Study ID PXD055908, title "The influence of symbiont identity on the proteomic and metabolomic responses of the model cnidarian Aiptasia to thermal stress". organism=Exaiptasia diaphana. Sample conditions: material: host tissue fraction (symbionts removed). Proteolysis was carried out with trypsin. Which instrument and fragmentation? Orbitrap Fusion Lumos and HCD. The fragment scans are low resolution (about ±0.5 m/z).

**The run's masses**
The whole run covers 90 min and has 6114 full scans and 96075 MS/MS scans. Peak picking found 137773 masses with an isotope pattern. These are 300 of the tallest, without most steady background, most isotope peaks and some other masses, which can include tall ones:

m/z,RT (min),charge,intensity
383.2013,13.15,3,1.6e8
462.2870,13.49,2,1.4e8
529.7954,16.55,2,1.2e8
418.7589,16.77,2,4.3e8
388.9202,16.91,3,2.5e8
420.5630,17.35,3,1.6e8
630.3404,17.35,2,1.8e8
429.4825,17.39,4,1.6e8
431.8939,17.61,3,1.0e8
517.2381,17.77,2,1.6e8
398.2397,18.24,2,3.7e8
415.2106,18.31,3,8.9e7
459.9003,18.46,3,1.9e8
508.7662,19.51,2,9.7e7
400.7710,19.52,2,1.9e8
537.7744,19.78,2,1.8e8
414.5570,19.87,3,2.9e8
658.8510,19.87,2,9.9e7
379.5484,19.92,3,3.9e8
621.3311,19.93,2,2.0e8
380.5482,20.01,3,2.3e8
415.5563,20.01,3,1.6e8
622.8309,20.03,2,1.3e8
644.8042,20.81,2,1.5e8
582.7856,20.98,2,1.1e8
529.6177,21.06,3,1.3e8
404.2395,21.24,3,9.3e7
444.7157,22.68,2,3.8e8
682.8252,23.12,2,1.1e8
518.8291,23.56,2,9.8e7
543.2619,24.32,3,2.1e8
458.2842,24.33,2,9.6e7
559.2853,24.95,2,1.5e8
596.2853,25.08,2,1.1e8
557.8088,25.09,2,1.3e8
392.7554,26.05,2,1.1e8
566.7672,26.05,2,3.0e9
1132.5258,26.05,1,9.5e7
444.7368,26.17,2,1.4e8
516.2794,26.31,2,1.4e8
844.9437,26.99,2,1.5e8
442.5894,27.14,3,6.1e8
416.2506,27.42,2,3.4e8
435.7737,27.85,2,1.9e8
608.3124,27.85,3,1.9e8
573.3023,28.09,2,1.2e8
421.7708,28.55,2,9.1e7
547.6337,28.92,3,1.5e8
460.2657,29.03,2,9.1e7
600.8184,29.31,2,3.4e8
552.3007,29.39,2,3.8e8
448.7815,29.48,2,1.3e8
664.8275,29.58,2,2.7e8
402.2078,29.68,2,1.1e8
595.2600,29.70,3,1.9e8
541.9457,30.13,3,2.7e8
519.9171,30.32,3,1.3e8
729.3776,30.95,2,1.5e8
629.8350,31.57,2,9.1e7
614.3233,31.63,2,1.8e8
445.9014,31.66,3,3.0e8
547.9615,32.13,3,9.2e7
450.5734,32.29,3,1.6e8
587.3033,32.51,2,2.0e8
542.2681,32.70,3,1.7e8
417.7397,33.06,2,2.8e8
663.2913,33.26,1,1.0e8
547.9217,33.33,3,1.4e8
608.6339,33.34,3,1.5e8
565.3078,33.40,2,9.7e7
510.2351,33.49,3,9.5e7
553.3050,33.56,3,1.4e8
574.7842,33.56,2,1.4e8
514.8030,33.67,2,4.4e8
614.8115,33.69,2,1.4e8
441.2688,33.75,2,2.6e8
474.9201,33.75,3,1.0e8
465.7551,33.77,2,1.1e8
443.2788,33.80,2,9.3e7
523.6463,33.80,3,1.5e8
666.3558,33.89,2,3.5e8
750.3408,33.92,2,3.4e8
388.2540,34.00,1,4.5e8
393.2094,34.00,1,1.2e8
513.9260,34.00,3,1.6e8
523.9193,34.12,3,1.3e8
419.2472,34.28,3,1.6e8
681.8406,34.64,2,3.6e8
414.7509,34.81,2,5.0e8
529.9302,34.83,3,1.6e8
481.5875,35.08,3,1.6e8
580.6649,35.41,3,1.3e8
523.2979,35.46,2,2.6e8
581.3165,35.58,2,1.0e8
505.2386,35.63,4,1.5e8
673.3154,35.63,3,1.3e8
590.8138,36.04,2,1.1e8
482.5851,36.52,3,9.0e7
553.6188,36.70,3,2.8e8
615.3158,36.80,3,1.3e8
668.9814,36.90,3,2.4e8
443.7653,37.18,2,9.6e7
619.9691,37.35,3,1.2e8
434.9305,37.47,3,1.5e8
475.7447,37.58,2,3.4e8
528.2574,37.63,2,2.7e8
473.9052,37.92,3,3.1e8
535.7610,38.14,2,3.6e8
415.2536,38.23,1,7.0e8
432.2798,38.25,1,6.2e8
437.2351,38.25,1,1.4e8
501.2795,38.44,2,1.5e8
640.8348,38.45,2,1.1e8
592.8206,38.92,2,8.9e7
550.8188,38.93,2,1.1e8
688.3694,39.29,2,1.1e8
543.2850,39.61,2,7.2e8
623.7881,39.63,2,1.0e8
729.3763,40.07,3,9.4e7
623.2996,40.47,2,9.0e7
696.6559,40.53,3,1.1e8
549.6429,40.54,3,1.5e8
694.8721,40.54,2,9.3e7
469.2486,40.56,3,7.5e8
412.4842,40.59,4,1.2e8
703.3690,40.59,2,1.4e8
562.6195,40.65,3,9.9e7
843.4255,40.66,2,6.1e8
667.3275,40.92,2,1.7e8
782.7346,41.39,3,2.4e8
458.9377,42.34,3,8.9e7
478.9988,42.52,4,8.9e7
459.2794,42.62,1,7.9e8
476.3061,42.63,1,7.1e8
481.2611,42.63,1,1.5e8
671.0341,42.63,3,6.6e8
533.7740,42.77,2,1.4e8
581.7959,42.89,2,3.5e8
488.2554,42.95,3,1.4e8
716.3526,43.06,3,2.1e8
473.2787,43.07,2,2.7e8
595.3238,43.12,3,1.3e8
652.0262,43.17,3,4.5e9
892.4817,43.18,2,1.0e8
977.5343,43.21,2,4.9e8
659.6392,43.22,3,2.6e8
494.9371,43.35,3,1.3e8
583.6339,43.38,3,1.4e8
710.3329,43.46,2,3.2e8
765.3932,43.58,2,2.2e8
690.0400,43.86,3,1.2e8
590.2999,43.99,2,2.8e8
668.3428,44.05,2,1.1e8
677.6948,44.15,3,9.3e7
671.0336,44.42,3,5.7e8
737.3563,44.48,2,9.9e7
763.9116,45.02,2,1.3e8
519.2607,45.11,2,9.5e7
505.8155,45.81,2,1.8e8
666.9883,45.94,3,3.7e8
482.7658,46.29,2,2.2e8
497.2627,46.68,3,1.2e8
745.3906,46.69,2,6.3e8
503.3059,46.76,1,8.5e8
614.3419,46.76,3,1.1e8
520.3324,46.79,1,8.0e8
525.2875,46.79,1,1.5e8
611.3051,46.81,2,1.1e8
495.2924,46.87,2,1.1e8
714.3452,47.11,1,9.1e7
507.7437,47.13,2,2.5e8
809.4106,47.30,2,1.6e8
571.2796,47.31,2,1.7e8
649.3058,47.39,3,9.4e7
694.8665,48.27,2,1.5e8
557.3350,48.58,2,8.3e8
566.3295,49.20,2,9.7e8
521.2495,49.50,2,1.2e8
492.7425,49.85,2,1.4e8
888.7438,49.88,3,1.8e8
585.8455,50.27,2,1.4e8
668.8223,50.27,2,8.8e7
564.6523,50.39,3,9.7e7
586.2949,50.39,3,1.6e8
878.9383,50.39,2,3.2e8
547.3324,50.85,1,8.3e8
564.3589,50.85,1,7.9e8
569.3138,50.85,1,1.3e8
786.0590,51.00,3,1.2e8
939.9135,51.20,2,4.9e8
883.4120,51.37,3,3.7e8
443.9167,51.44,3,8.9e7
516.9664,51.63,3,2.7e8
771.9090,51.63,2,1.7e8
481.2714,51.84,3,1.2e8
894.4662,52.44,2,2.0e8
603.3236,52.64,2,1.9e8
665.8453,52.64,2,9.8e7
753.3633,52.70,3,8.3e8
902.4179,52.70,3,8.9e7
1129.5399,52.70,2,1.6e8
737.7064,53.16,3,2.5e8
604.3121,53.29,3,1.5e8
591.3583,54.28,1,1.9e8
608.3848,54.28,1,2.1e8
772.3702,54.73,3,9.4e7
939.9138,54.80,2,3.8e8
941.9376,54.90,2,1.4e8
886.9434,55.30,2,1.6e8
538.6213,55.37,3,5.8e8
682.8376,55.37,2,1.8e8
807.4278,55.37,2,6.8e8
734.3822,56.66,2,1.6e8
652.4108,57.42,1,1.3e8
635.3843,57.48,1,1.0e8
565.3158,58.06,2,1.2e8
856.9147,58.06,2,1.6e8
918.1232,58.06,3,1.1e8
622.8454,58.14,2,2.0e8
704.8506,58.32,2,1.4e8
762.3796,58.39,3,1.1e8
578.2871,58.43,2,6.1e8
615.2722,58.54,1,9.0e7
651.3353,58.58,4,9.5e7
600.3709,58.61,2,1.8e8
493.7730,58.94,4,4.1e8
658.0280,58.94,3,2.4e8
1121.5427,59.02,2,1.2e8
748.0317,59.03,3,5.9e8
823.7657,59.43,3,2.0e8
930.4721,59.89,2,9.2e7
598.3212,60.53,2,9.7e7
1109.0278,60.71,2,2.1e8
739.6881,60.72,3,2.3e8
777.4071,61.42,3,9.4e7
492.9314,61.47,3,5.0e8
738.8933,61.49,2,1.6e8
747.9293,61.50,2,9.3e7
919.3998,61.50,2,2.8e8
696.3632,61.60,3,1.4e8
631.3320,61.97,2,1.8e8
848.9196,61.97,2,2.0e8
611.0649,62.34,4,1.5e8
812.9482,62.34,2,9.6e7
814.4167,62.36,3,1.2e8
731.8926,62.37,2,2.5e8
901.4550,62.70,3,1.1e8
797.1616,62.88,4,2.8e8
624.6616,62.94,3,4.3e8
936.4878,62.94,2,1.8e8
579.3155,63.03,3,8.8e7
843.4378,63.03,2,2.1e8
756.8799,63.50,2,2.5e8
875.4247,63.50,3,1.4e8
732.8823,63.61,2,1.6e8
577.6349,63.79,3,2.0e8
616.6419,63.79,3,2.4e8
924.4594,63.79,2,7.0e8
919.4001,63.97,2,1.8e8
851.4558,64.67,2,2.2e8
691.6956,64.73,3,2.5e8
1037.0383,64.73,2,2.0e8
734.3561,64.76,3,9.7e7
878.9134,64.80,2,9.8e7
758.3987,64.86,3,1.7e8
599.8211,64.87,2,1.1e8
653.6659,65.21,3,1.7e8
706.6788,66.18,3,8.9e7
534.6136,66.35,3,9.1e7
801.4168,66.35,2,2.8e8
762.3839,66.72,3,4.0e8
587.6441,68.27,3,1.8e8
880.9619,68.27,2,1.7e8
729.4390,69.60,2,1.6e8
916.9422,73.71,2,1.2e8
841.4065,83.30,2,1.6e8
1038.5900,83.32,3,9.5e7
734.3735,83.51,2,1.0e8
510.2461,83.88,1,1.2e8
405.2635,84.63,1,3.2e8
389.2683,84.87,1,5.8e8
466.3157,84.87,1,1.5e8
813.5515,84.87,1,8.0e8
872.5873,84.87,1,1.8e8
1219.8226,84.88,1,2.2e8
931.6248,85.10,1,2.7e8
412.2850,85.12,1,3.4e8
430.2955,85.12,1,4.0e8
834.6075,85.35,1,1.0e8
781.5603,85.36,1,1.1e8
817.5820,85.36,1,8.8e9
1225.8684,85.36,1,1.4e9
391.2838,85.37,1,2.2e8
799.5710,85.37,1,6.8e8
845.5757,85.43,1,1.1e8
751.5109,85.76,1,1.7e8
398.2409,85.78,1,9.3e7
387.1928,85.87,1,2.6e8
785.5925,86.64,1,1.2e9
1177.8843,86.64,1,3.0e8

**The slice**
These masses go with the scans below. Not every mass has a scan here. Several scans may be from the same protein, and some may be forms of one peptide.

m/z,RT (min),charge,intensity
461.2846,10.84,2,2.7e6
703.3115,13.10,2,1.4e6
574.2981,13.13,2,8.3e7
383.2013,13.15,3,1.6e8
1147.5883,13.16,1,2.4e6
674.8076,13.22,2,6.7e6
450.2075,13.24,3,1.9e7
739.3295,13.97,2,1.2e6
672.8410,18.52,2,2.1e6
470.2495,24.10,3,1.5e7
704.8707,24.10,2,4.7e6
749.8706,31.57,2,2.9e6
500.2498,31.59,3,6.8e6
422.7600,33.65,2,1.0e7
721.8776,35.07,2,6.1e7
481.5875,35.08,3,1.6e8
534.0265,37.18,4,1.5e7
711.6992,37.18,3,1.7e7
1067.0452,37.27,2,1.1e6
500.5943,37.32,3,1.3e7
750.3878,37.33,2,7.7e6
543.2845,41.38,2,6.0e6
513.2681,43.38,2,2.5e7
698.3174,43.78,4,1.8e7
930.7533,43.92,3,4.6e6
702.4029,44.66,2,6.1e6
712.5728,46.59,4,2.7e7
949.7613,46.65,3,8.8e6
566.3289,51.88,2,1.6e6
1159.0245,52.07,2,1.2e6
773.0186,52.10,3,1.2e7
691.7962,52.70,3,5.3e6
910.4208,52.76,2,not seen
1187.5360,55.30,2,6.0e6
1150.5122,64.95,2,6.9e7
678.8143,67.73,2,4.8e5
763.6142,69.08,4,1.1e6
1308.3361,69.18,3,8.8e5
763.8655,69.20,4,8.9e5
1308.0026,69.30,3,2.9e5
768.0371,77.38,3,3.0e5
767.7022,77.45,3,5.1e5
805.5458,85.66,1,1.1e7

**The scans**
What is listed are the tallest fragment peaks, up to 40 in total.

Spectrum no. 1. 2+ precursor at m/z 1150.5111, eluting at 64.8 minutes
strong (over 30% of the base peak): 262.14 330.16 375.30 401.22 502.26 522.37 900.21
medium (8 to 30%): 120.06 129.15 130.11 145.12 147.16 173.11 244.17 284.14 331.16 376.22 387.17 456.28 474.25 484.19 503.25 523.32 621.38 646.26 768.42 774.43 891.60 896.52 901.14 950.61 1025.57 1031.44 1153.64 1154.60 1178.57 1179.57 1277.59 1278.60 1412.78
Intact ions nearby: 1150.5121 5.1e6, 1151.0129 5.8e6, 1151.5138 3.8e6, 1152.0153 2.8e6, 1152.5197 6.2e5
Proposed peptide: C(+39.99)WATPSSDSGDKEQFVFIDK
Confidence: leaning, 75%
Protein: ZP domain-containing protein (A0A913X4J0), if the peptide is right
Identified fragments: 147.16 (y1), 262.14 (y2), 375.30 (y3), 522.37 (y4), 621.38 (y5), 768.42 (y6), 896.52 (y7), 1025.57 (y8), 1153.64 (y9), 1412.78 (y12), 900.21 (y16^2+), 950.61 (y17^2+), 330.16 (b2), 401.22 (b3), 502.26 (b4), 129.15 (y1-H2O), 130.11 (y1-NH3), 244.17 (y2-H2O), 484.19 (b4-H2O), 474.25 (a4), 120.06 (imm(F)), 503.25 (b4 iso1), 523.32 (y4 iso1), 1154.60 (y9 iso1)

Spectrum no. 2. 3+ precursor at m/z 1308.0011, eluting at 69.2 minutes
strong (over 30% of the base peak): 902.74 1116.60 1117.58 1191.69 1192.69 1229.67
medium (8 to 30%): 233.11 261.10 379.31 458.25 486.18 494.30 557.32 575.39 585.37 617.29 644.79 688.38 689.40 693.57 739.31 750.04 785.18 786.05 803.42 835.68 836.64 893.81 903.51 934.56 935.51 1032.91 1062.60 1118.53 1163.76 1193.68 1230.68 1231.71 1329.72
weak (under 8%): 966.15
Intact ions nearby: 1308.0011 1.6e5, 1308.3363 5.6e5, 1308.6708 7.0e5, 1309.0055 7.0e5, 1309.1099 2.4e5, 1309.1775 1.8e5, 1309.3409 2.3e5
Proposed peptide: GSEVLVLHVQEPPIATSTPYPYGGTVLPSEWNAAVDK
Confidence: fairly confident, 90%
Protein: UspA domain-containing protein (A0A913Y3F6)
Identified fragments: 617.29 (y6), 803.42 (y7), 1116.60 (y10), 1229.67 (y11), 902.74 (y17^2+), 1032.91 (y19^2+), 585.37 (b6), 934.56 (b9), 1062.60 (b10), 1191.69 (b11), 644.79 (b12^2+), 693.57 (b13^2+), 750.04 (b14^2+), 458.25 (a5), 935.51 (b9 iso1), 1117.58 (y10 iso1), 1192.69 (b11 iso1), 1230.68 (y11 iso1)

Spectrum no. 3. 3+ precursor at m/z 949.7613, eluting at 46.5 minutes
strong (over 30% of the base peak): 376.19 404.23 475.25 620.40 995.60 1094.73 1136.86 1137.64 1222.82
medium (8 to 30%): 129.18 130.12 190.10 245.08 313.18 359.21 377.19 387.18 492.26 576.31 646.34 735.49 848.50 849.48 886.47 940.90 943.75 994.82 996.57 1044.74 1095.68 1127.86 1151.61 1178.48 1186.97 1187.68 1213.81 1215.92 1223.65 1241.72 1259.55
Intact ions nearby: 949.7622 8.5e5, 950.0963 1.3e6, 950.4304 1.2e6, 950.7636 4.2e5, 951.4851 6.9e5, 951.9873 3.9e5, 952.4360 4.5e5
Proposed peptide: (+57.02)-C(+57.02)WATPSSDSGDKEQFVFIDKGC(+57.02)QK
Confidence: tentative, 50%
Protein: ZP domain-containing protein (A0A913X4J0), if the peptide is right
Identified fragments: 492.26 (y4), 620.40 (y5), 735.49 (y6), 848.50 (y7), 995.60 (y8), 1094.73 (y9), 1241.72 (y10), 943.75 (y16^2+), 1044.74 (y18^2+), 1136.86 (y20^2+), 1186.97 (y21^2+), 1222.82 (y22^2+), 404.23 (b2), 475.25 (b3), 576.31 (b4), 129.18 (y1-H2O), 1213.81 (y22-H2O^2+), 190.10 (a1), 376.19 (a2), 849.48 (y7 iso1), 996.57 (y8 iso1), 1095.68 (y9 iso1)

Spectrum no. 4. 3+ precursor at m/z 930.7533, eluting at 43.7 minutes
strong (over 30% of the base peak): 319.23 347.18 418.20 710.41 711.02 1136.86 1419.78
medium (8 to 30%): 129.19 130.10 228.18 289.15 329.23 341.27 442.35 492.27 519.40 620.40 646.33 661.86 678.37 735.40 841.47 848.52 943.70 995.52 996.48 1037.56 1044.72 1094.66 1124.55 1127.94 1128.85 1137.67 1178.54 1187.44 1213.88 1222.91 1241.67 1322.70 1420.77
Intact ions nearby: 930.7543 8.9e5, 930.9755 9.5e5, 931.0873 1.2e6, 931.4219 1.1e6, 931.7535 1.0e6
Proposed peptide: C(+57.02)WATPSSDSGDKEQFVFIDKGC(+57.02)QK
Confidence: confident, 99%
Protein: ZP domain-containing protein (A0A913X4J0)
Identified fragments: 492.27 (y4), 620.40 (y5), 735.40 (y6), 848.52 (y7), 995.52 (y8), 1094.66 (y9), 1241.67 (y10), 943.70 (y16^2+), 1044.72 (y18^2+), 1136.86 (y20^2+), 1187.44 (y21^2+), 1222.91 (y22^2+), 347.18 (b2), 418.20 (b3), 519.40 (b4), 711.02 (b13^2+), 1178.54 (b21^2+), 1322.70 (b23^2+), 129.19 (y1-H2O), 329.23 (b2-H2O), 319.23 (a2), 996.48 (y8 iso1)

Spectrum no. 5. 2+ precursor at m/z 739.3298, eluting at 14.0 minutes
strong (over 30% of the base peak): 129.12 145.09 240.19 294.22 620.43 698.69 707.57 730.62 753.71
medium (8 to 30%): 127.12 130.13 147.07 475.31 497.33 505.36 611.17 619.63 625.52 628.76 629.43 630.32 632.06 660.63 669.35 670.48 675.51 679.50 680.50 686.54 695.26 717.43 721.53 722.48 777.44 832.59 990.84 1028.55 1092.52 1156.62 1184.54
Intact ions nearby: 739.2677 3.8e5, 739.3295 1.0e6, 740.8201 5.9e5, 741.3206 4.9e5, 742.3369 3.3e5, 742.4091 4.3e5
Proposed peptide: EKKEDM(+15.99)EYDFK
Confidence: fairly confident, 90%
Alternatives: KEKEDM(+15.99)EYDFK [doubtful, 10%]
These differ by one swap of neighbours.
Protein: ZP domain-containing protein (A0A913X4J0)
Identified fragments for the leading candidate: 147.07 (y1), 294.22 (y2), 1092.52 (y8), 611.17 (y9^2+), 777.44 (b6), 1184.54 (b9), 129.12 (y1-H2O), 240.19 (b2-H2O), 497.33 (b4-H2O), 730.62 (prec-H2O^2+)

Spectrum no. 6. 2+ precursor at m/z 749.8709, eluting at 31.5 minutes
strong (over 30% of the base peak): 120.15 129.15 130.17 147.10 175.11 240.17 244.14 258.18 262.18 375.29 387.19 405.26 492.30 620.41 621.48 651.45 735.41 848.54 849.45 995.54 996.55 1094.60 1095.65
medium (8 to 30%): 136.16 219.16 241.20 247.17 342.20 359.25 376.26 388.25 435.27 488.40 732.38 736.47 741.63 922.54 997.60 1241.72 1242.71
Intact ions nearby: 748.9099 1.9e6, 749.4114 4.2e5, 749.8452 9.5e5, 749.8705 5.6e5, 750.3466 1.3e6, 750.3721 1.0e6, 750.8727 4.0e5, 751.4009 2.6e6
Against scan 4, this peptide measures about 1291.51 Da lighter. Recurring here: scan 4's y4, y5, y6, y7, y8, y9 and y10.
Proposed peptide: EQFVFIDKGC(+57.02)QK
Confidence: confident, 99%
Protein: ZP domain-containing protein (A0A913X4J0)
Identified fragments: 147.10 (y1), 435.27 (y3), 492.30 (y4), 620.41 (y5), 735.41 (y6), 848.54 (y7), 995.54 (y8), 1094.60 (y9), 1241.72 (y10), 258.18 (b2), 405.26 (b3), 651.45 (b5), 129.15 (y1-H2O), 359.25 (y6-H2O^2+), 240.17 (b2-H2O), 387.19 (b3-H2O), 120.15 (imm(F)), 736.47 (y6 iso1), 849.45 (y7 iso1), 996.55 (y8 iso1), 1095.65 (y9 iso1), 1242.71 (y10 iso1)

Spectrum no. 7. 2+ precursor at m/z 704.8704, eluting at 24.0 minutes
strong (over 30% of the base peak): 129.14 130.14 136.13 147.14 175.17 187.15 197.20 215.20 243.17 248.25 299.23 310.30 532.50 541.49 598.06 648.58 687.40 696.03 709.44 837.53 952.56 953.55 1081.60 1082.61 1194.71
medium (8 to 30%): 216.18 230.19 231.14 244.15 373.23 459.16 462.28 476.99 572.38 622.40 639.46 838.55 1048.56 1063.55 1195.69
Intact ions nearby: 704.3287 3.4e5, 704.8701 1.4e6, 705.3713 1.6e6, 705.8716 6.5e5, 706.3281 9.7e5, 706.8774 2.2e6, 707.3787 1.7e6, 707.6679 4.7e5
Proposed peptide: LTLEDKSC(+57.02)TLTK
Confidence: confident, 99%
Protein: ZP domain-containing protein (A0A913X4J0)
Identified fragments: 147.14 (y1), 248.25 (y2), 462.28 (y4), 622.40 (y5), 709.44 (y6), 837.53 (y7), 952.56 (y8), 476.99 (y8^2+), 1081.60 (y9), 541.49 (y9^2+), 1194.71 (y10), 598.06 (y10^2+), 648.58 (y11^2+), 215.20 (b2), 572.38 (b5), 1048.56 (b9), 129.14 (y1-H2O), 230.19 (y2-H2O), 231.14 (y2-NH3), 1063.55 (y9-H2O), 639.46 (y11-H2O^2+), 197.20 (b2-H2O), 310.30 (b3-H2O), 187.15 (a2), 696.03 (prec-H2O^2+), 838.55 (y7 iso1), 953.55 (y8 iso1), 1082.61 (y9 iso1), 1195.69 (y10 iso1)

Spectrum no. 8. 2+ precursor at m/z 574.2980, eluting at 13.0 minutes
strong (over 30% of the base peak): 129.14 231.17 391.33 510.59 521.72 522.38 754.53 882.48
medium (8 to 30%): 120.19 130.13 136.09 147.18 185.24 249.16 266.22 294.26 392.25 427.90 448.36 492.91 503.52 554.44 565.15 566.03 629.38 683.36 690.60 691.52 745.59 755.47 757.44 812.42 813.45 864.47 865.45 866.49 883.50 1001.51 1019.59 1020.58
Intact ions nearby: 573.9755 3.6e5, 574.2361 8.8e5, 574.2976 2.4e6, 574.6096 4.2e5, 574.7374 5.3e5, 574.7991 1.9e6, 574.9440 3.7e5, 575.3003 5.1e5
Proposed peptide: KHQAEYPFK
Confidence: confident, 99%
Protein: ZP domain-containing protein (A0A913X4J0)
Identified fragments: 147.18 (y1), 294.26 (y2), 391.33 (y3), 554.44 (y4), 683.36 (y5), 754.53 (y6), 882.48 (y7), 1019.59 (y8), 510.59 (y8^2+), 266.22 (b2), 757.44 (b6), 427.90 (b7^2+), 1001.51 (b8), 129.14 (y1-H2O), 864.47 (y7-H2O), 865.45 (y7-NH3), 249.16 (b2-NH3), 448.36 (b4-NH3), 120.19 (imm(F)), 136.09 (imm(Y)), 392.25 (y3 iso1), 755.47 (y6 iso1), 866.49 (y7-NH3 iso1), 883.50 (y7 iso1), 1020.58 (y8 iso1)

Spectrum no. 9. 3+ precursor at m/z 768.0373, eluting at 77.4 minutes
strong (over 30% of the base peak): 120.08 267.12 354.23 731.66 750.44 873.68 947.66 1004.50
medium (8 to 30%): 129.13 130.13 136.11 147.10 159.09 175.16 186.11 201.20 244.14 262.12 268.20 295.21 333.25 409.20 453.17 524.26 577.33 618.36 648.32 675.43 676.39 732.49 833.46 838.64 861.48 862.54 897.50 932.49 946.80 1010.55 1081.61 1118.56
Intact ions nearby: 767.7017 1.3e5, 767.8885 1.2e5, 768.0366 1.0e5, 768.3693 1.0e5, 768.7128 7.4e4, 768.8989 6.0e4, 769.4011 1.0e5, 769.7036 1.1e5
Proposed peptide: FFNFANVLDDWAGKVESGER picked at isotope +1
Confidence: confident, 98%
Protein: medium-chain acyl-CoA ligase (A0A913XLB6)
Identified fragments: 175.16 (y1), 577.33 (y5), 676.39 (y6), 861.48 (y8), 932.49 (y9), 1118.56 (y10), 731.66 (y13^2+), 873.68 (y16^2+), 946.80 (y17^2+), 295.21 (b2), 409.20 (b3), 267.12 (a2), 120.08 (imm(F)), 159.09 (imm(W)), 862.54 (y8 iso1)

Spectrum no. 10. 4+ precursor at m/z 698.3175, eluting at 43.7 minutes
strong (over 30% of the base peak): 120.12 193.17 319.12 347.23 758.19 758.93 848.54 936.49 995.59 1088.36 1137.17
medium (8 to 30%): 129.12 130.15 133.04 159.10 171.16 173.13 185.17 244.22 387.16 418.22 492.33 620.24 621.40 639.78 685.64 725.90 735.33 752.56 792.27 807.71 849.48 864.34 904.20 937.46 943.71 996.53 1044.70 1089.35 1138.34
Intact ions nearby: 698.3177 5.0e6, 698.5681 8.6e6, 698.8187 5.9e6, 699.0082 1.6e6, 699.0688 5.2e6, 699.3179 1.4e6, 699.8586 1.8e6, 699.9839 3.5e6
The same neutral mass as scan 4, in a different charge state and at about the same time. Recurring here: scan 4's b2, b3, y4, y6, y7, y8, y16^2+ and y18^2+.
Proposed peptide: C(+57.02)WATPSSDSGDKEQFVFIDKGC(+57.02)QK
Confidence: confident, 99%
Protein: ZP domain-containing protein (A0A913X4J0)
Identified fragments: 492.33 (y4), 735.33 (y6), 848.54 (y7), 995.59 (y8), 621.40 (y10^2+), 685.64 (y11^2+), 943.71 (y16^2+), 1044.70 (y18^2+), 1088.36 (y19^2+), 725.90 (y19^3+), 758.19 (y20^3+), 347.23 (b2), 418.22 (b3), 133.04 (a1), 319.12 (a2), 129.12 (y1-H2O or y2-H2O^2+), 120.12 (imm(F)), 159.10 (imm(W)), 849.48 (y7 iso1), 996.53 (y8 iso1)

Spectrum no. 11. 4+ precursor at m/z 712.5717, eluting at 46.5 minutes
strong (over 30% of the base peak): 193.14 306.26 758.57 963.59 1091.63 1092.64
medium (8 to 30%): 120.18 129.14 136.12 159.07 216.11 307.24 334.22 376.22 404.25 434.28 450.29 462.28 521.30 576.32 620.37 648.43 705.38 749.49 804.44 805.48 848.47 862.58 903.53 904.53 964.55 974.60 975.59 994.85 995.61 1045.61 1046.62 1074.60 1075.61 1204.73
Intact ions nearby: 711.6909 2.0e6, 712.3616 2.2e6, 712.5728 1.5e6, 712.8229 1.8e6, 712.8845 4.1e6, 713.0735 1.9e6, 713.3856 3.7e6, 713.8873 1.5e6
Proposed peptide: (+57.02)-C(+57.02)WATPSSDSGDKEQFVFIDKGC(+57.02)QK
Confidence: doubtful, 35%
Protein: ZP domain-containing protein (A0A913X4J0), if the peptide is right
Identified fragments: 620.37 (y5), 848.47 (y7), 995.61 (y8), 404.25 (b2), 576.32 (b4), 129.14 (y1-H2O), 862.58 (y14-H2O^2+), 376.22 (a2), 120.18 (imm(F)), 159.07 (imm(W))

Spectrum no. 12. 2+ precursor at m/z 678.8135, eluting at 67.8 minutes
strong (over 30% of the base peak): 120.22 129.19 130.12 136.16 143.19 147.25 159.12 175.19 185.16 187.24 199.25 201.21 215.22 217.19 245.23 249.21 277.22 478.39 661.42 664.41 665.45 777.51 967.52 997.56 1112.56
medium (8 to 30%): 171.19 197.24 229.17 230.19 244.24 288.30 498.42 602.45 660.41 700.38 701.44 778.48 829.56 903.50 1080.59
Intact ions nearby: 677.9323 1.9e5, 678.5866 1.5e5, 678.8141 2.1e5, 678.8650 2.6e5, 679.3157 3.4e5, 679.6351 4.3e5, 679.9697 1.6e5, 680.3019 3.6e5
Proposed peptide: DEDGYLWFVGR
Confidence: confident, 99%
Protein: medium-chain acyl-CoA ligase (A0A913XLB6)
Identified fragments: 175.19 (y1), 478.39 (y4), 664.41 (y5), 777.51 (y6), 997.56 (y8), 1112.56 (y9), 245.23 (b2), 217.19 (a2), 120.22 (imm(F)), 136.16 (imm(Y)), 159.12 (imm(W)), 665.45 (y5 iso1), 778.48 (y6 iso1)

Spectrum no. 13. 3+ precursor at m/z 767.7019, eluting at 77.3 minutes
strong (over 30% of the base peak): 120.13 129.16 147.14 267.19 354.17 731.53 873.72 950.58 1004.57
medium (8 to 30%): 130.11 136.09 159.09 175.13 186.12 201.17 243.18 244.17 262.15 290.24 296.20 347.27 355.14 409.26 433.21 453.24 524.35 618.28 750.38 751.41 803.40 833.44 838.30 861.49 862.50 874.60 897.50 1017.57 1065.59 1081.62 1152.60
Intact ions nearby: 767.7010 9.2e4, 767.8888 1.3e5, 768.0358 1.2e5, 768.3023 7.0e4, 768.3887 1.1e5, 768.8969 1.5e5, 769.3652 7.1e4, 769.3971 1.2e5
Proposed peptide: FFNFANVLDDWAGKVESGER
Confidence: leaning, 75%
Protein: medium-chain acyl-CoA ligase (A0A913XLB6), if the peptide is right
Identified fragments: 175.13 (y1), 861.49 (y8), 731.53 (y13^2+), 838.30 (y15^2+), 873.72 (y16^2+), 409.26 (b3), 267.19 (a2), 120.13 (imm(F)), 159.09 (imm(W))

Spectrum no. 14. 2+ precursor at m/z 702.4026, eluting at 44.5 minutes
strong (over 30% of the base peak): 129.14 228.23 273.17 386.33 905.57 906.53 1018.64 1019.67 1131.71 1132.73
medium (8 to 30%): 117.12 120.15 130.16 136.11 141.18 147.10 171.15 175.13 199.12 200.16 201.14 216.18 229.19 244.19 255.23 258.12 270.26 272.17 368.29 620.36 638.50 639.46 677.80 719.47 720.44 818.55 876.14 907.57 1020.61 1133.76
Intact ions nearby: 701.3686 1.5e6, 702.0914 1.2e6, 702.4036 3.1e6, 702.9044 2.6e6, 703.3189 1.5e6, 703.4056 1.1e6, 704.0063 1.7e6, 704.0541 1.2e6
Proposed peptide: (+57.02)-SKILSVVNFSPR
Confidence: tentative, 55%
Alternatives: SK(+57.02)ILSVVNFSPR [doubtful, 10%]
Positional isomers that this scan does not fully resolve.
Protein: ZP domain-containing protein (A0A913X4J0), if the peptide is right
Identified fragments for the leading candidate: 175.13 (y1), 272.17 (y2), 620.36 (y5), 719.47 (y6), 818.55 (y7), 905.57 (y8), 1018.64 (y9), 1131.71 (y10), 273.17 (b2), 386.33 (b3), 368.29 (b3-H2O), 117.12 (a1), 255.23 (b2-H2O or y2-NH3), 120.15 (imm(F)), 720.44 (y6 iso1), 906.53 (y8 iso1), 1019.67 (y9 iso1)

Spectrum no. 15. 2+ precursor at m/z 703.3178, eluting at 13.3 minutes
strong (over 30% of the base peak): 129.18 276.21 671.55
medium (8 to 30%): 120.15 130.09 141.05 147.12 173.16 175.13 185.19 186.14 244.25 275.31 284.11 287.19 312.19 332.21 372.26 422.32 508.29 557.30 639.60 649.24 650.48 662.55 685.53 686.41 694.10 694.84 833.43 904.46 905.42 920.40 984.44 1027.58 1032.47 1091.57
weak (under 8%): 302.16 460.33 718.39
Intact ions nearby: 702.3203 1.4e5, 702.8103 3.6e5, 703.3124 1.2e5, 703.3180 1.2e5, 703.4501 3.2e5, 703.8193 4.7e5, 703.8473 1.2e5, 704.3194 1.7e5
Proposed peptide: KE(+57.02)DM(+15.99)EYDFKK
Confidence: doubtful, 30%
Alternatives: (+57.02)-KEDM(+15.99)EYDFKK [doubtful, 25%]; KEDM(+15.99)EYD(+57.02)FKK [doubtful, 10%]
Positional isomers that this scan does not fully resolve.
Protein: ZP domain-containing protein (A0A913X4J0), if the peptide is right
Identified fragments for the leading candidate: 147.12 (y1), 275.31 (y2), 422.32 (y3), 1091.57 (y8), 639.60 (y9^2+), 984.44 (b7), 129.18 (y1-H2O), 287.19 (a2), 120.15 (imm(F))

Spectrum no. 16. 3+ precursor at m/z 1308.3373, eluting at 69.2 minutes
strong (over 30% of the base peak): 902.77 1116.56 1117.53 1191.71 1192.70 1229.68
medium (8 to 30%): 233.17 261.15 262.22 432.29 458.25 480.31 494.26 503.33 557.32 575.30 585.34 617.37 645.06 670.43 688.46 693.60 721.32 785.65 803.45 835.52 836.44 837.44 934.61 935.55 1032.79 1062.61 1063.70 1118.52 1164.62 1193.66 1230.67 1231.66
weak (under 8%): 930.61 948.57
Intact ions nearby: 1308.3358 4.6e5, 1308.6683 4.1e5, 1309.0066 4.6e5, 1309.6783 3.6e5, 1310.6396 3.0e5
Proposed peptide: GSEVLVLHVQEPPIATSTPYPYGGTVLPSEWNAAVDK picked at isotope +1
Confidence: fairly confident, 90%
Protein: UspA domain-containing protein (A0A913Y3F6)
Identified fragments: 262.22 (y2), 432.29 (y4), 503.33 (y5), 617.37 (y6), 803.45 (y7), 1116.56 (y10), 1229.68 (y11), 902.77 (y17^2+), 1032.79 (y19^2+), 585.34 (b6), 835.52 (b8), 934.61 (b9), 1062.61 (b10), 1191.71 (b11), 645.06 (b12^2+), 693.60 (b13^2+), 785.65 (b15^2+), 670.43 (a7), 836.44 (b8 iso1), 935.55 (b9 iso1), 1063.70 (b10 iso1), 1117.53 (y10 iso1), 1192.70 (b11 iso1), 1230.67 (y11 iso1)

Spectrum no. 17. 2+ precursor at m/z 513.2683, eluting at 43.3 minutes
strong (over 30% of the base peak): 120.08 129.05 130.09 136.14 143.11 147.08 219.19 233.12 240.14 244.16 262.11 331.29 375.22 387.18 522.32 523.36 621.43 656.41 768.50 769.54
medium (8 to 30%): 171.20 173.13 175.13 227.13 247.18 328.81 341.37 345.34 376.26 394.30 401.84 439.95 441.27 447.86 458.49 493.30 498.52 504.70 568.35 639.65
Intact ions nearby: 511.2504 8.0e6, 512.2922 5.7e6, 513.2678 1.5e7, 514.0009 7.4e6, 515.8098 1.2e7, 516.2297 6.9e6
Against scan 6, this peptide measures about 473.21 Da lighter. Recurring here: that scan's y1. Moved by the same mass: that scan's y6 to 262.11 (y2 here), y7 to 375.22 (y3 here), y8 to 522.32 (y4 here), y9 to 621.43 (y5 here), y10 to 768.50 (y6 here).
Proposed peptide: EQFVFIDK
Confidence: confident, 98%
Protein: ZP domain-containing protein (A0A913X4J0)
Identified fragments: 147.08 (y1), 262.11 (y2), 375.22 (y3), 522.32 (y4), 621.43 (y5), 768.50 (y6), 129.05 (y1-H2O), 240.14 (b2-H2O), 387.18 (b3-H2O), 120.08 (imm(F)), 523.36 (y4 iso1), 769.54 (y6 iso1)

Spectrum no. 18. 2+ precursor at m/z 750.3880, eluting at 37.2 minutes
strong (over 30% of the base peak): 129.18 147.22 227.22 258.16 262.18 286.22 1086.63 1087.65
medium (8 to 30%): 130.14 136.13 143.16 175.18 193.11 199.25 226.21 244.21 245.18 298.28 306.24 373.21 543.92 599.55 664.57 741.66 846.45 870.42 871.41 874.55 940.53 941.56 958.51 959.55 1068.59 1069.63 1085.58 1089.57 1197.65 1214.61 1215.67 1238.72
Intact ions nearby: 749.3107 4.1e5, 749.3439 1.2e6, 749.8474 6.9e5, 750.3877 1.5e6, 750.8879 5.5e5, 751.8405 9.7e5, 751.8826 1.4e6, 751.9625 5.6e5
Proposed peptide: (+57.02)-DLQPDRLTLEDK
Confidence: fairly confident, 85%
Protein: ZP domain-containing protein (A0A913X4J0)
Identified fragments: 147.22 (y1), 262.18 (y2), 874.55 (y7), 1086.63 (y9), 543.92 (y9^2+), 1214.61 (y10), 664.57 (y11^2+), 286.22 (b2), 1238.72 (b10), 129.18 (y1-H2O), 244.21 (y2-H2O), 373.21 (y3-H2O), 1068.59 (y9-H2O), 1197.65 (y10-NH3), 258.16 (a2), 741.66 (prec-H2O^2+), 1087.65 (y9 iso1), 1215.67 (y10 iso1)

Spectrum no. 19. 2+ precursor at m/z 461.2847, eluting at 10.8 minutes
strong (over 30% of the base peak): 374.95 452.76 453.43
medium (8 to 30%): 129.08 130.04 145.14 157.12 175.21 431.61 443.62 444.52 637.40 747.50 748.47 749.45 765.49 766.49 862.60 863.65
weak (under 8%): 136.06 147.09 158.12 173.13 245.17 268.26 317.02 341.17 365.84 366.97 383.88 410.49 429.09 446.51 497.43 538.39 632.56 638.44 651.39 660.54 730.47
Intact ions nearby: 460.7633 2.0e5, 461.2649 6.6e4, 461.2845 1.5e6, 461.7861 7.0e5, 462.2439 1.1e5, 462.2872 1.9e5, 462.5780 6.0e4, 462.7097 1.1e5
Proposed peptide: RKVIYSR
Confidence: confident, 99%
Protein: ZP domain-containing protein (A0A913X4J0)
Identified fragments: 175.21 (y1), 538.39 (y4), 637.40 (y5), 765.49 (y6), 497.43 (b4), 660.54 (b5), 747.50 (b6), 157.12 (y1-H2O), 245.17 (y2-NH3), 748.47 (y6-NH3), 268.26 (b2-NH3), 730.47 (b6-NH3), 129.08 (a1), 632.56 (a5), 452.76 (prec-H2O^2+), 136.06 (imm(Y)), 638.44 (y5 iso1), 749.45 (y6-NH3 iso1), 766.49 (y6 iso1)

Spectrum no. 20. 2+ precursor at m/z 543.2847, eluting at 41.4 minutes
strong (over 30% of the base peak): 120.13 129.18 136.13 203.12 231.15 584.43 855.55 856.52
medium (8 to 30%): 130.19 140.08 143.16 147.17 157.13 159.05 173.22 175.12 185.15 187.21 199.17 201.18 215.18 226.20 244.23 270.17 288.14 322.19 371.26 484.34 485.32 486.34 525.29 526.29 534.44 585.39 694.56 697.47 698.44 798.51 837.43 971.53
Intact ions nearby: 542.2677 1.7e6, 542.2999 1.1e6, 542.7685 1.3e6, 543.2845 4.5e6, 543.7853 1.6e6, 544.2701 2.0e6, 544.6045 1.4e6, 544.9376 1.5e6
Proposed peptide: TEGTLVYFR
Confidence: confident, 99%
Protein: ZP domain-containing protein (A0A913X4J0)
Identified fragments: 175.12 (y1), 322.19 (y2), 485.32 (y3), 584.43 (y4), 697.47 (y5), 798.51 (y6), 855.55 (y7), 231.15 (b2), 288.14 (b3), 157.13 (y1-H2O), 270.17 (b3-H2O), 371.26 (b4-H2O), 484.34 (b5-H2O), 203.12 (a2), 534.44 (prec-H2O^2+), 120.13 (imm(F)), 136.13 (imm(Y)), 585.39 (y4 iso1), 698.44 (y5 iso1), 856.52 (y7 iso1)

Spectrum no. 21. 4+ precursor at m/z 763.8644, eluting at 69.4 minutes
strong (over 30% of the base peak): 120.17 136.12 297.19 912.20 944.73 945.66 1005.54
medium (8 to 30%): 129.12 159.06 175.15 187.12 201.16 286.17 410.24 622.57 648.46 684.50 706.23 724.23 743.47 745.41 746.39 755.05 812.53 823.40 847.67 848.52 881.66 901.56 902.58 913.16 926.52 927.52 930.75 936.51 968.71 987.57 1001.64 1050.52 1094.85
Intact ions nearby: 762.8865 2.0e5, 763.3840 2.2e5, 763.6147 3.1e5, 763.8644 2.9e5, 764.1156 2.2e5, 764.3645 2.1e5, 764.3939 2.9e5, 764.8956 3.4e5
Proposed peptide: GMSVTC(+57.02)TSEYIEAVIDTSVHKDLQPDR picked at isotope +1
Confidence: fairly confident, 90%
Protein: ZP domain-containing protein (A0A913X4J0)
Identified fragments: 175.15 (y1), 743.47 (y6), 648.46 (y11^2+), 847.67 (y15^2+), 912.20 (y16^2+), 968.71 (y17^2+), 1050.52 (y18^2+), 926.52 (y24^3+), 706.23 (b13-H2O^2+ or y12^2+), 136.12 (imm(Y))

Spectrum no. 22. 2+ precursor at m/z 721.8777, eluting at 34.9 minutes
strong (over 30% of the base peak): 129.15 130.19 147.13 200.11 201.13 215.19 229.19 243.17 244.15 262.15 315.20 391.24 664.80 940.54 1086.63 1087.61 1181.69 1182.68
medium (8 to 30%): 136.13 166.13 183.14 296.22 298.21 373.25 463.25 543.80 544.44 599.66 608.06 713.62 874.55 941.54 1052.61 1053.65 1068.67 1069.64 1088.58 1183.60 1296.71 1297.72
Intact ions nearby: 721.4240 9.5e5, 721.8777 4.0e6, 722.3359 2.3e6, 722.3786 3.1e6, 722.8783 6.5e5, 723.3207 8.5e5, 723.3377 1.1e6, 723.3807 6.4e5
Relative to scan 18, this peptide measures about 57.02 Da lighter. The peaks in common include scan 18's y1, y2, y7, y9, y9^2+ and y11^2+. Shifted by that mass: that scan's b2 to 229.19, b10 to 1181.69.
Proposed peptide: DLQPDRLTLEDK
Confidence: confident, 99%
Protein: ZP domain-containing protein (A0A913X4J0)
Identified fragments: 147.13 (y1), 262.15 (y2), 391.24 (y3), 874.55 (y7), 1086.63 (y9), 543.80 (y9^2+), 608.06 (y10^2+), 664.80 (y11^2+), 229.19 (b2), 1052.61 (b9), 1181.69 (b10), 1296.71 (b11), 129.15 (y1-H2O), 244.15 (y2-H2O), 373.25 (y3-H2O), 1068.67 (y9-H2O), 1069.64 (y9-NH3), 201.13 (a2), 1087.61 (y9 iso1), 1182.68 (b10 iso1), 1297.72 (b11 iso1)

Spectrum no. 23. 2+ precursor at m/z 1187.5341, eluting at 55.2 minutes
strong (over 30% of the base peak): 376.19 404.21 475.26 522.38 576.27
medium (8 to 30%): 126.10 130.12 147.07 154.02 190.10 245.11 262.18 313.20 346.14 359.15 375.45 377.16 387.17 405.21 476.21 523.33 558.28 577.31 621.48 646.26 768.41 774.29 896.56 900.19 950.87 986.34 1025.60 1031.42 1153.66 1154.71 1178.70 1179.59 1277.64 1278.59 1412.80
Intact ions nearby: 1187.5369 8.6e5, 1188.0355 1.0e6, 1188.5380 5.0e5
Against scan 17, the neutral mass is about 1348.53 Da heavier. The peaks in common include scan 17's y1, y2, y3, y4, y5 and y6.
Proposed peptide: (+57.02)-C(+57.02)WATPSSDSGDKEQFVFIDK
Confidence: leaning, 75%
Protein: ZP domain-containing protein (A0A913X4J0), if the peptide is right
Identified fragments: 147.07 (y1), 262.18 (y2), 375.45 (y3), 522.38 (y4), 621.48 (y5), 768.41 (y6), 896.56 (y7), 1025.60 (y8), 1153.66 (y9), 1412.80 (y12), 900.19 (y16^2+), 986.34 (y18^2+), 404.21 (b2), 475.26 (b3), 576.27 (b4), 130.12 (y1-NH3), 245.11 (y2-NH3), 387.17 (b2-NH3), 558.28 (b4-H2O), 1031.42 (b9-H2O), 190.10 (a1), 376.19 (a2), 1178.70 (prec-H2O^2+), 405.21 (b2 iso1), 476.21 (b3 iso1), 523.33 (y4 iso1), 577.31 (b4 iso1), 1154.71 (y9 iso1)

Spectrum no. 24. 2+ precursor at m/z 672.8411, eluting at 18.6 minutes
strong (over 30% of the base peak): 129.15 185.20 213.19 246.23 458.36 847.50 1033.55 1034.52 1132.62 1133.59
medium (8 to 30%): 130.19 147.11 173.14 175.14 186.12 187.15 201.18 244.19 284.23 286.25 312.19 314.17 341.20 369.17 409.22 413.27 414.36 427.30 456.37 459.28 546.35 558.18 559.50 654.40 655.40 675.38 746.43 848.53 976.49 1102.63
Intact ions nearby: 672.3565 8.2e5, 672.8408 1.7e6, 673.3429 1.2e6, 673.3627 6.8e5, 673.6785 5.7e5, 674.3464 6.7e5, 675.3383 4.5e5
Proposed peptide: VIVGETAEQENR
Confidence: confident, 99%
Protein: medium-chain acyl-CoA ligase (A0A913XLB6)
Identified fragments: 175.14 (y1), 546.35 (y4), 675.38 (y5), 746.43 (y6), 847.50 (y7), 976.49 (y8), 1033.55 (y9), 1132.62 (y10), 213.19 (b2), 312.19 (b3), 369.17 (b4), 185.20 (a2), 284.23 (a3), 848.53 (y7 iso1), 1034.52 (y9 iso1), 1133.59 (y10 iso1)

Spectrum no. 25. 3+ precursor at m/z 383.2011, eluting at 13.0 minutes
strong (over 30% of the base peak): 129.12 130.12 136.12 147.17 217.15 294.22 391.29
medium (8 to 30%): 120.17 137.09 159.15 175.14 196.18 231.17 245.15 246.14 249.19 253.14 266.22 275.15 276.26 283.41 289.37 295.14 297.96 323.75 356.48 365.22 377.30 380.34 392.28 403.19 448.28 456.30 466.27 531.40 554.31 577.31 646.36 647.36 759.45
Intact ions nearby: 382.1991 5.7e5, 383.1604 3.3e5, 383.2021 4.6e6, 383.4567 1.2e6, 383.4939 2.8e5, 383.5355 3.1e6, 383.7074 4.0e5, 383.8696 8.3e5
The same neutral mass as scan 8, in a different charge state and at about the same time. Shared peaks include scan 8's b2, y1, y2, y3 and y4.
Proposed peptide: KHQAEYPFK
Confidence: confident, 99%
Protein: ZP domain-containing protein (A0A913X4J0)
Identified fragments: 147.17 (y1), 294.22 (y2), 391.29 (y3), 196.18 (y3^2+), 554.31 (y4), 266.22 (b2), 297.96 (b5^2+), 129.12 (y1-H2O), 276.26 (y2-H2O), 249.19 (b2-NH3), 120.17 (imm(F)), 136.12 (imm(Y)), 392.28 (y3 iso1)

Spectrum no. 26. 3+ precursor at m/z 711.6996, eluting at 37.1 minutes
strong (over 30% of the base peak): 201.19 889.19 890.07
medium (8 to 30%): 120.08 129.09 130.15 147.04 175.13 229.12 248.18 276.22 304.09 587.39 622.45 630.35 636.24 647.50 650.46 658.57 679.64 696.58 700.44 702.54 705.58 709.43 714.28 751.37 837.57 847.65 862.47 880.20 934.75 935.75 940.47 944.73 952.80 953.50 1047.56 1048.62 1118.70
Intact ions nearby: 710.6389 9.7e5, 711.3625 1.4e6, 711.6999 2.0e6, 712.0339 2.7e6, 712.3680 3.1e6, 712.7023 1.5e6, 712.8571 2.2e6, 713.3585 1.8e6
Relative to scan 22, the neutral mass is about 690.34 Da heavier. The peaks in common include scan 22's b2 and y1. Shifted by that mass, divided by the ion's charge: that scan's y9^2+ to 889.19 (y15^2+ here).
Proposed peptide: DLQPDRLTLEDKSC(+57.02)TLTK
Confidence: fairly confident, 90%
Protein: ZP domain-containing protein (A0A913X4J0)
Identified fragments: 147.04 (y1), 248.18 (y2), 622.45 (y5), 709.43 (y6), 837.57 (y7), 889.19 (y15^2+), 229.12 (b2), 129.09 (y1-H2O), 880.20 (y15-H2O^2+), 201.19 (a2)

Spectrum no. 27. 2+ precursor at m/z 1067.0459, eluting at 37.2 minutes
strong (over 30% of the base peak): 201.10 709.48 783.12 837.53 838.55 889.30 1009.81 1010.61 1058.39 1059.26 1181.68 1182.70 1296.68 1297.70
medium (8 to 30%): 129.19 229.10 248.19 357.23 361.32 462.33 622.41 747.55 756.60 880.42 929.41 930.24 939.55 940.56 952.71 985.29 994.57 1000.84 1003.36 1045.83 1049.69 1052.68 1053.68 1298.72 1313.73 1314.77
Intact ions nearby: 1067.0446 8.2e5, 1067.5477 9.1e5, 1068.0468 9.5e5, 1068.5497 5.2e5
The same neutral mass as scan 26, at another charge and at about the same time. The peaks in common include scan 26's b2, y2, y5, y6, y7 and y15^2+.
Proposed peptide: DLQPDRLTLEDKSC(+57.02)TLTK
Confidence: confident, 99%
Protein: ZP domain-containing protein (A0A913X4J0)
Identified fragments: 248.19 (y2), 361.32 (y3), 462.33 (y4), 622.41 (y5), 709.48 (y6), 837.53 (y7), 783.12 (y13^2+), 889.30 (y15^2+), 1009.81 (y17^2+), 229.10 (b2), 357.23 (b3), 939.55 (b8), 1052.68 (b9), 1181.68 (b10), 1296.68 (b11), 756.60 (b13^2+), 129.19 (y1-H2O), 1000.84 (y17-H2O^2+), 201.10 (a2), 1058.39 (prec-H2O^2+), 1053.68 (b9 iso1), 1182.70 (b10 iso1), 1297.70 (b11 iso1)

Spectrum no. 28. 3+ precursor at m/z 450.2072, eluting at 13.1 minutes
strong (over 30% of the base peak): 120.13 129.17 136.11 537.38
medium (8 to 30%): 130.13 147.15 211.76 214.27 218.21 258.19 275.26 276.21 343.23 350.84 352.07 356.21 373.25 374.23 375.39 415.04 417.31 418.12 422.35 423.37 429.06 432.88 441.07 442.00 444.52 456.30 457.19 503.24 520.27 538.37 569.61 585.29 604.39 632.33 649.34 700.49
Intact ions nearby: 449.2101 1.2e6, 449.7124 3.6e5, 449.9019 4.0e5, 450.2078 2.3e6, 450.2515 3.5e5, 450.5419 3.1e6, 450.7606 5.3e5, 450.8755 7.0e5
Proposed peptide: KEDM(+15.99)EYDFKK
Confidence: confident, 99%
Protein: ZP domain-containing protein (A0A913X4J0)
Identified fragments: 147.15 (y1), 275.26 (y2), 422.35 (y3), 211.76 (y3^2+), 537.38 (y4), 700.49 (y5), 350.84 (y5^2+), 258.19 (b2), 373.25 (b3), 520.27 (b4), 649.34 (b5), 129.17 (y1-H2O), 356.21 (b3-NH3), 503.24 (b4-NH3), 444.52 (prec-H2O^3+), 120.13 (imm(F)), 136.11 (imm(Y)), 538.37 (y4 iso1)

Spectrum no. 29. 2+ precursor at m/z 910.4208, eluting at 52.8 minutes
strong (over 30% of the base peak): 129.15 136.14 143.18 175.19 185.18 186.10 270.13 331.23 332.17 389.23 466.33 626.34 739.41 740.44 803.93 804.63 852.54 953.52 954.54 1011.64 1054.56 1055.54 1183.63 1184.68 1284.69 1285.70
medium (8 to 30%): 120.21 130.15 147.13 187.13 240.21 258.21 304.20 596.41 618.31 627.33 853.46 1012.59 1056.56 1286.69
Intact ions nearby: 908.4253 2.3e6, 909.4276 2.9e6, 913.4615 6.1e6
Proposed peptide: EGYGQTETTLLC(+57.02)GSFR picked at isotope +1
Confidence: confident, 99%
Protein: medium-chain acyl-CoA ligase (A0A913XLB6)
Identified fragments: 175.19 (y1), 466.33 (y4), 626.34 (y5), 739.41 (y6), 852.54 (y7), 953.52 (y8), 1054.56 (y9), 1183.63 (y10), 1284.69 (y11), 187.13 (b2), 304.20 (y2-H2O), 332.17 (b3-H2O), 389.23 (b4-H2O), 618.31 (b6-H2O), 120.21 (imm(F)), 136.14 (imm(Y)), 627.33 (y5 iso1), 740.44 (y6 iso1), 853.46 (y7 iso1), 954.54 (y8 iso1), 1055.54 (y9 iso1), 1184.68 (y10 iso1), 1285.70 (y11 iso1)

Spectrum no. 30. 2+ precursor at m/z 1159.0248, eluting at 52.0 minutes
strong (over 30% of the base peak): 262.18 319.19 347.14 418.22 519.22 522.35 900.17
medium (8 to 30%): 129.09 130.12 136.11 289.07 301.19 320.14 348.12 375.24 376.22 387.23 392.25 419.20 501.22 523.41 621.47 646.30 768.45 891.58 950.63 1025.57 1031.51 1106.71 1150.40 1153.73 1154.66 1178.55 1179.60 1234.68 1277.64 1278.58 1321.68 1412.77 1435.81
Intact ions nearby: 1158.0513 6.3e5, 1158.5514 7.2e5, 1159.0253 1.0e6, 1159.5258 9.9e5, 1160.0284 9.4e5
Compared with scan 4, the neutral mass is about 473.20 Da lighter. Recurring here: that scan's b2, b3 and b4. Shifted by that mass: scan 4's y6 to 262.18 (y2 here), y7 to 375.24 (y3 here), y8 to 522.35 (y4 here), y9 to 621.47 (y5 here), y10 to 768.45 (y6 here).
Proposed peptide: C(+57.02)WATPSSDSGDKEQFVFIDK
Confidence: confident, 99%
Protein: ZP domain-containing protein (A0A913X4J0)
Identified fragments: 262.18 (y2), 375.24 (y3), 522.35 (y4), 621.47 (y5), 768.45 (y6), 1025.57 (y8), 1153.73 (y9), 1412.77 (y12), 900.17 (y16^2+), 950.63 (y17^2+), 347.14 (b2), 418.22 (b3), 519.22 (b4), 129.09 (y1-H2O), 130.12 (y1-NH3), 501.22 (b4-H2O), 1031.51 (b10-H2O), 319.19 (a2), 1150.40 (prec-H2O^2+), 419.20 (b3 iso1), 523.41 (y4 iso1), 1154.66 (y9 iso1)

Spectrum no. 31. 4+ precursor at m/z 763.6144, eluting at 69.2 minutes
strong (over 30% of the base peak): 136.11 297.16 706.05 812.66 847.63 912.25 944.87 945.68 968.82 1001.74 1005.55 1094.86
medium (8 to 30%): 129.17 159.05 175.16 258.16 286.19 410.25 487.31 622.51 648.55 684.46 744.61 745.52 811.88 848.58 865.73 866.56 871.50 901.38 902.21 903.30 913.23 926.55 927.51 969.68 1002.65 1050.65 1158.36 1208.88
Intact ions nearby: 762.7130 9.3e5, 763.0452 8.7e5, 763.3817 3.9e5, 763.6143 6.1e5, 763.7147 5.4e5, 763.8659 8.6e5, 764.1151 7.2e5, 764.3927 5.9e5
Proposed peptide: GMSVTC(+57.02)TSEYIEAVIDTSVHKDLQPDR
Confidence: fairly confident, 90%
Protein: ZP domain-containing protein (A0A913X4J0)
Identified fragments: 175.16 (y1), 871.50 (y7), 648.55 (y11^2+), 706.05 (y12^2+), 811.88 (y14^2+), 847.63 (y15^2+), 912.25 (y16^2+), 968.82 (y17^2+), 1158.36 (y20^2+), 1208.88 (y21^2+), 926.55 (y24^3+), 258.16 (b3-H2O or y4^2+), 136.11 (imm(Y))

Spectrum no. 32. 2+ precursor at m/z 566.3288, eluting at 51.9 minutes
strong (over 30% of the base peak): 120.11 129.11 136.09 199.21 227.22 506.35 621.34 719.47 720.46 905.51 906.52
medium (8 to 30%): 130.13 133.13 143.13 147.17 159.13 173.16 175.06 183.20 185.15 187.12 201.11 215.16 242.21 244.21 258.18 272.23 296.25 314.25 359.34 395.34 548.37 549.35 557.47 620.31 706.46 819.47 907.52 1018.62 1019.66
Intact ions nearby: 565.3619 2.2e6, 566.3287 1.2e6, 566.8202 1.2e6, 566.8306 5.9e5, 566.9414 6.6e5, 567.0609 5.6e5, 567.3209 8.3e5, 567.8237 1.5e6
Proposed peptide: ILSVVNFSPR
Confidence: confident, 99%
Protein: ZP domain-containing protein (A0A913X4J0)
Identified fragments: 175.06 (y1), 272.23 (y2), 359.34 (y3), 506.35 (y4), 620.31 (y5), 719.47 (y6), 905.51 (y8), 1018.62 (y9), 227.22 (b2), 314.25 (b3), 296.25 (b3-H2O), 395.34 (b4-H2O), 199.21 (a2), 557.47 (prec-H2O^2+), 120.11 (imm(F))

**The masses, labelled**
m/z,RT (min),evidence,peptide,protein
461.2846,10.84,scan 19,RKVIYSR,ZP domain-containing protein (A0A913X4J0)
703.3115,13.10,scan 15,KE(+57.02)DM(+15.99)EYDFKK (only a guess),"ZP domain-containing protein (A0A913X4J0), if the peptide is right"
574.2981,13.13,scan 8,KHQAEYPFK,ZP domain-containing protein (A0A913X4J0)
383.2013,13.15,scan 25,KHQAEYPFK,ZP domain-containing protein (A0A913X4J0)
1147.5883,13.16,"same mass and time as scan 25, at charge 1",KHQAEYPFK,ZP domain-containing protein (A0A913X4J0)
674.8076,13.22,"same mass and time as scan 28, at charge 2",KEDM(+15.99)EYDFKK,ZP domain-containing protein (A0A913X4J0)
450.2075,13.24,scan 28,KEDM(+15.99)EYDFKK,ZP domain-containing protein (A0A913X4J0)
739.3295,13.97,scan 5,EKKEDM(+15.99)EYDFK,ZP domain-containing protein (A0A913X4J0)
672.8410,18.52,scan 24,VIVGETAEQENR,medium-chain acyl-CoA ligase (A0A913XLB6)
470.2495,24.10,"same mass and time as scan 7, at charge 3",LTLEDKSC(+57.02)TLTK,ZP domain-containing protein (A0A913X4J0)
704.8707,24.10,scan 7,LTLEDKSC(+57.02)TLTK,ZP domain-containing protein (A0A913X4J0)
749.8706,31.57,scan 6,EQFVFIDKGC(+57.02)QK,ZP domain-containing protein (A0A913X4J0)
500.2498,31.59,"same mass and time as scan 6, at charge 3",EQFVFIDKGC(+57.02)QK,ZP domain-containing protein (A0A913X4J0)
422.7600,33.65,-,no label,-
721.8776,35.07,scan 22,DLQPDRLTLEDK,ZP domain-containing protein (A0A913X4J0)
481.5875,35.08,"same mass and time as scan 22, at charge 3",DLQPDRLTLEDK,ZP domain-containing protein (A0A913X4J0)
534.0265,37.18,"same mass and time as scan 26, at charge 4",DLQPDRLTLEDKSC(+57.02)TLTK,ZP domain-containing protein (A0A913X4J0)
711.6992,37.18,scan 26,DLQPDRLTLEDKSC(+57.02)TLTK,ZP domain-containing protein (A0A913X4J0)
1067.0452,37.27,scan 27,DLQPDRLTLEDKSC(+57.02)TLTK,ZP domain-containing protein (A0A913X4J0)
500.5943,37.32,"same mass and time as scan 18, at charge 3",(+57.02)-DLQPDRLTLEDK,ZP domain-containing protein (A0A913X4J0)
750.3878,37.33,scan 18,(+57.02)-DLQPDRLTLEDK,ZP domain-containing protein (A0A913X4J0)
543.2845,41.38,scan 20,TEGTLVYFR,ZP domain-containing protein (A0A913X4J0)
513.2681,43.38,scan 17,EQFVFIDK,ZP domain-containing protein (A0A913X4J0)
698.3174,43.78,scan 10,C(+57.02)WATPSSDSGDKEQFVFIDKGC(+57.02)QK,ZP domain-containing protein (A0A913X4J0)
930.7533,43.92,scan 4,C(+57.02)WATPSSDSGDKEQFVFIDKGC(+57.02)QK,ZP domain-containing protein (A0A913X4J0)
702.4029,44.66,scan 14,(+57.02)-SKILSVVNFSPR (uncertain),"ZP domain-containing protein (A0A913X4J0), if the peptide is right"
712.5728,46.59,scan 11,(+57.02)-C(+57.02)WATPSSDSGDKEQFVFIDKGC(+57.02)QK (only a guess),"ZP domain-containing protein (A0A913X4J0), if the peptide is right"
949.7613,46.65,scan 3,(+57.02)-C(+57.02)WATPSSDSGDKEQFVFIDKGC(+57.02)QK (uncertain),"ZP domain-containing protein (A0A913X4J0), if the peptide is right"
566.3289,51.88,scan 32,ILSVVNFSPR,ZP domain-containing protein (A0A913X4J0)
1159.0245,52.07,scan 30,C(+57.02)WATPSSDSGDKEQFVFIDK,ZP domain-containing protein (A0A913X4J0)
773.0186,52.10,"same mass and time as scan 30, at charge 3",C(+57.02)WATPSSDSGDKEQFVFIDK,ZP domain-containing protein (A0A913X4J0)
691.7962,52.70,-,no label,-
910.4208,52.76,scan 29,EGYGQTETTLLC(+57.02)GSFR picked at isotope +1,medium-chain acyl-CoA ligase (A0A913XLB6)
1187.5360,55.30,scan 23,(+57.02)-C(+57.02)WATPSSDSGDKEQFVFIDK (uncertain),"ZP domain-containing protein (A0A913X4J0), if the peptide is right"
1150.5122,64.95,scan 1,C(+39.99)WATPSSDSGDKEQFVFIDK (uncertain),"ZP domain-containing protein (A0A913X4J0), if the peptide is right"
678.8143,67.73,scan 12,DEDGYLWFVGR,medium-chain acyl-CoA ligase (A0A913XLB6)
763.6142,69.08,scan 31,GMSVTC(+57.02)TSEYIEAVIDTSVHKDLQPDR,ZP domain-containing protein (A0A913X4J0)
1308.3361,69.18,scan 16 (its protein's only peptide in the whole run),GSEVLVLHVQEPPIATSTPYPYGGTVLPSEWNAAVDK picked at isotope +1,UspA domain-containing protein (A0A913Y3F6) (rests on one peptide)
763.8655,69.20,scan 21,GMSVTC(+57.02)TSEYIEAVIDTSVHKDLQPDR picked at isotope +1,ZP domain-containing protein (A0A913X4J0)
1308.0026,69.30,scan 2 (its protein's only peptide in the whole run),GSEVLVLHVQEPPIATSTPYPYGGTVLPSEWNAAVDK,UspA domain-containing protein (A0A913Y3F6) (rests on one peptide)
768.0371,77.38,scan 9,FFNFANVLDDWAGKVESGER picked at isotope +1,medium-chain acyl-CoA ligase (A0A913XLB6)
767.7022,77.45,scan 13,FFNFANVLDDWAGKVESGER (uncertain),"medium-chain acyl-CoA ligase (A0A913XLB6), if the peptide is right"
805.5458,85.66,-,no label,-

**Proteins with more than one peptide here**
- Scans 4, 5, 6, 7, 8, 10, 17, 18, 19, 20, 21, 22, 25, 26, 27, 28, 30, 31 and 32: 14 peptides of ZP domain-containing protein (A0A913X4J0). These scans cover residues 29-76, 115-123, 131-147 and 203-238 of its 376 residues. Scans 1, 3, 11, 14, 15 and 23 may belong here too.
- Scans 9, 12, 24 and 29: 4 peptides of medium-chain acyl-CoA ligase (A0A913XLB6). These scans cover residues 75-94, 213-224, 394-409 and 486-496 of its 609 residues. Scan 13 may belong here too.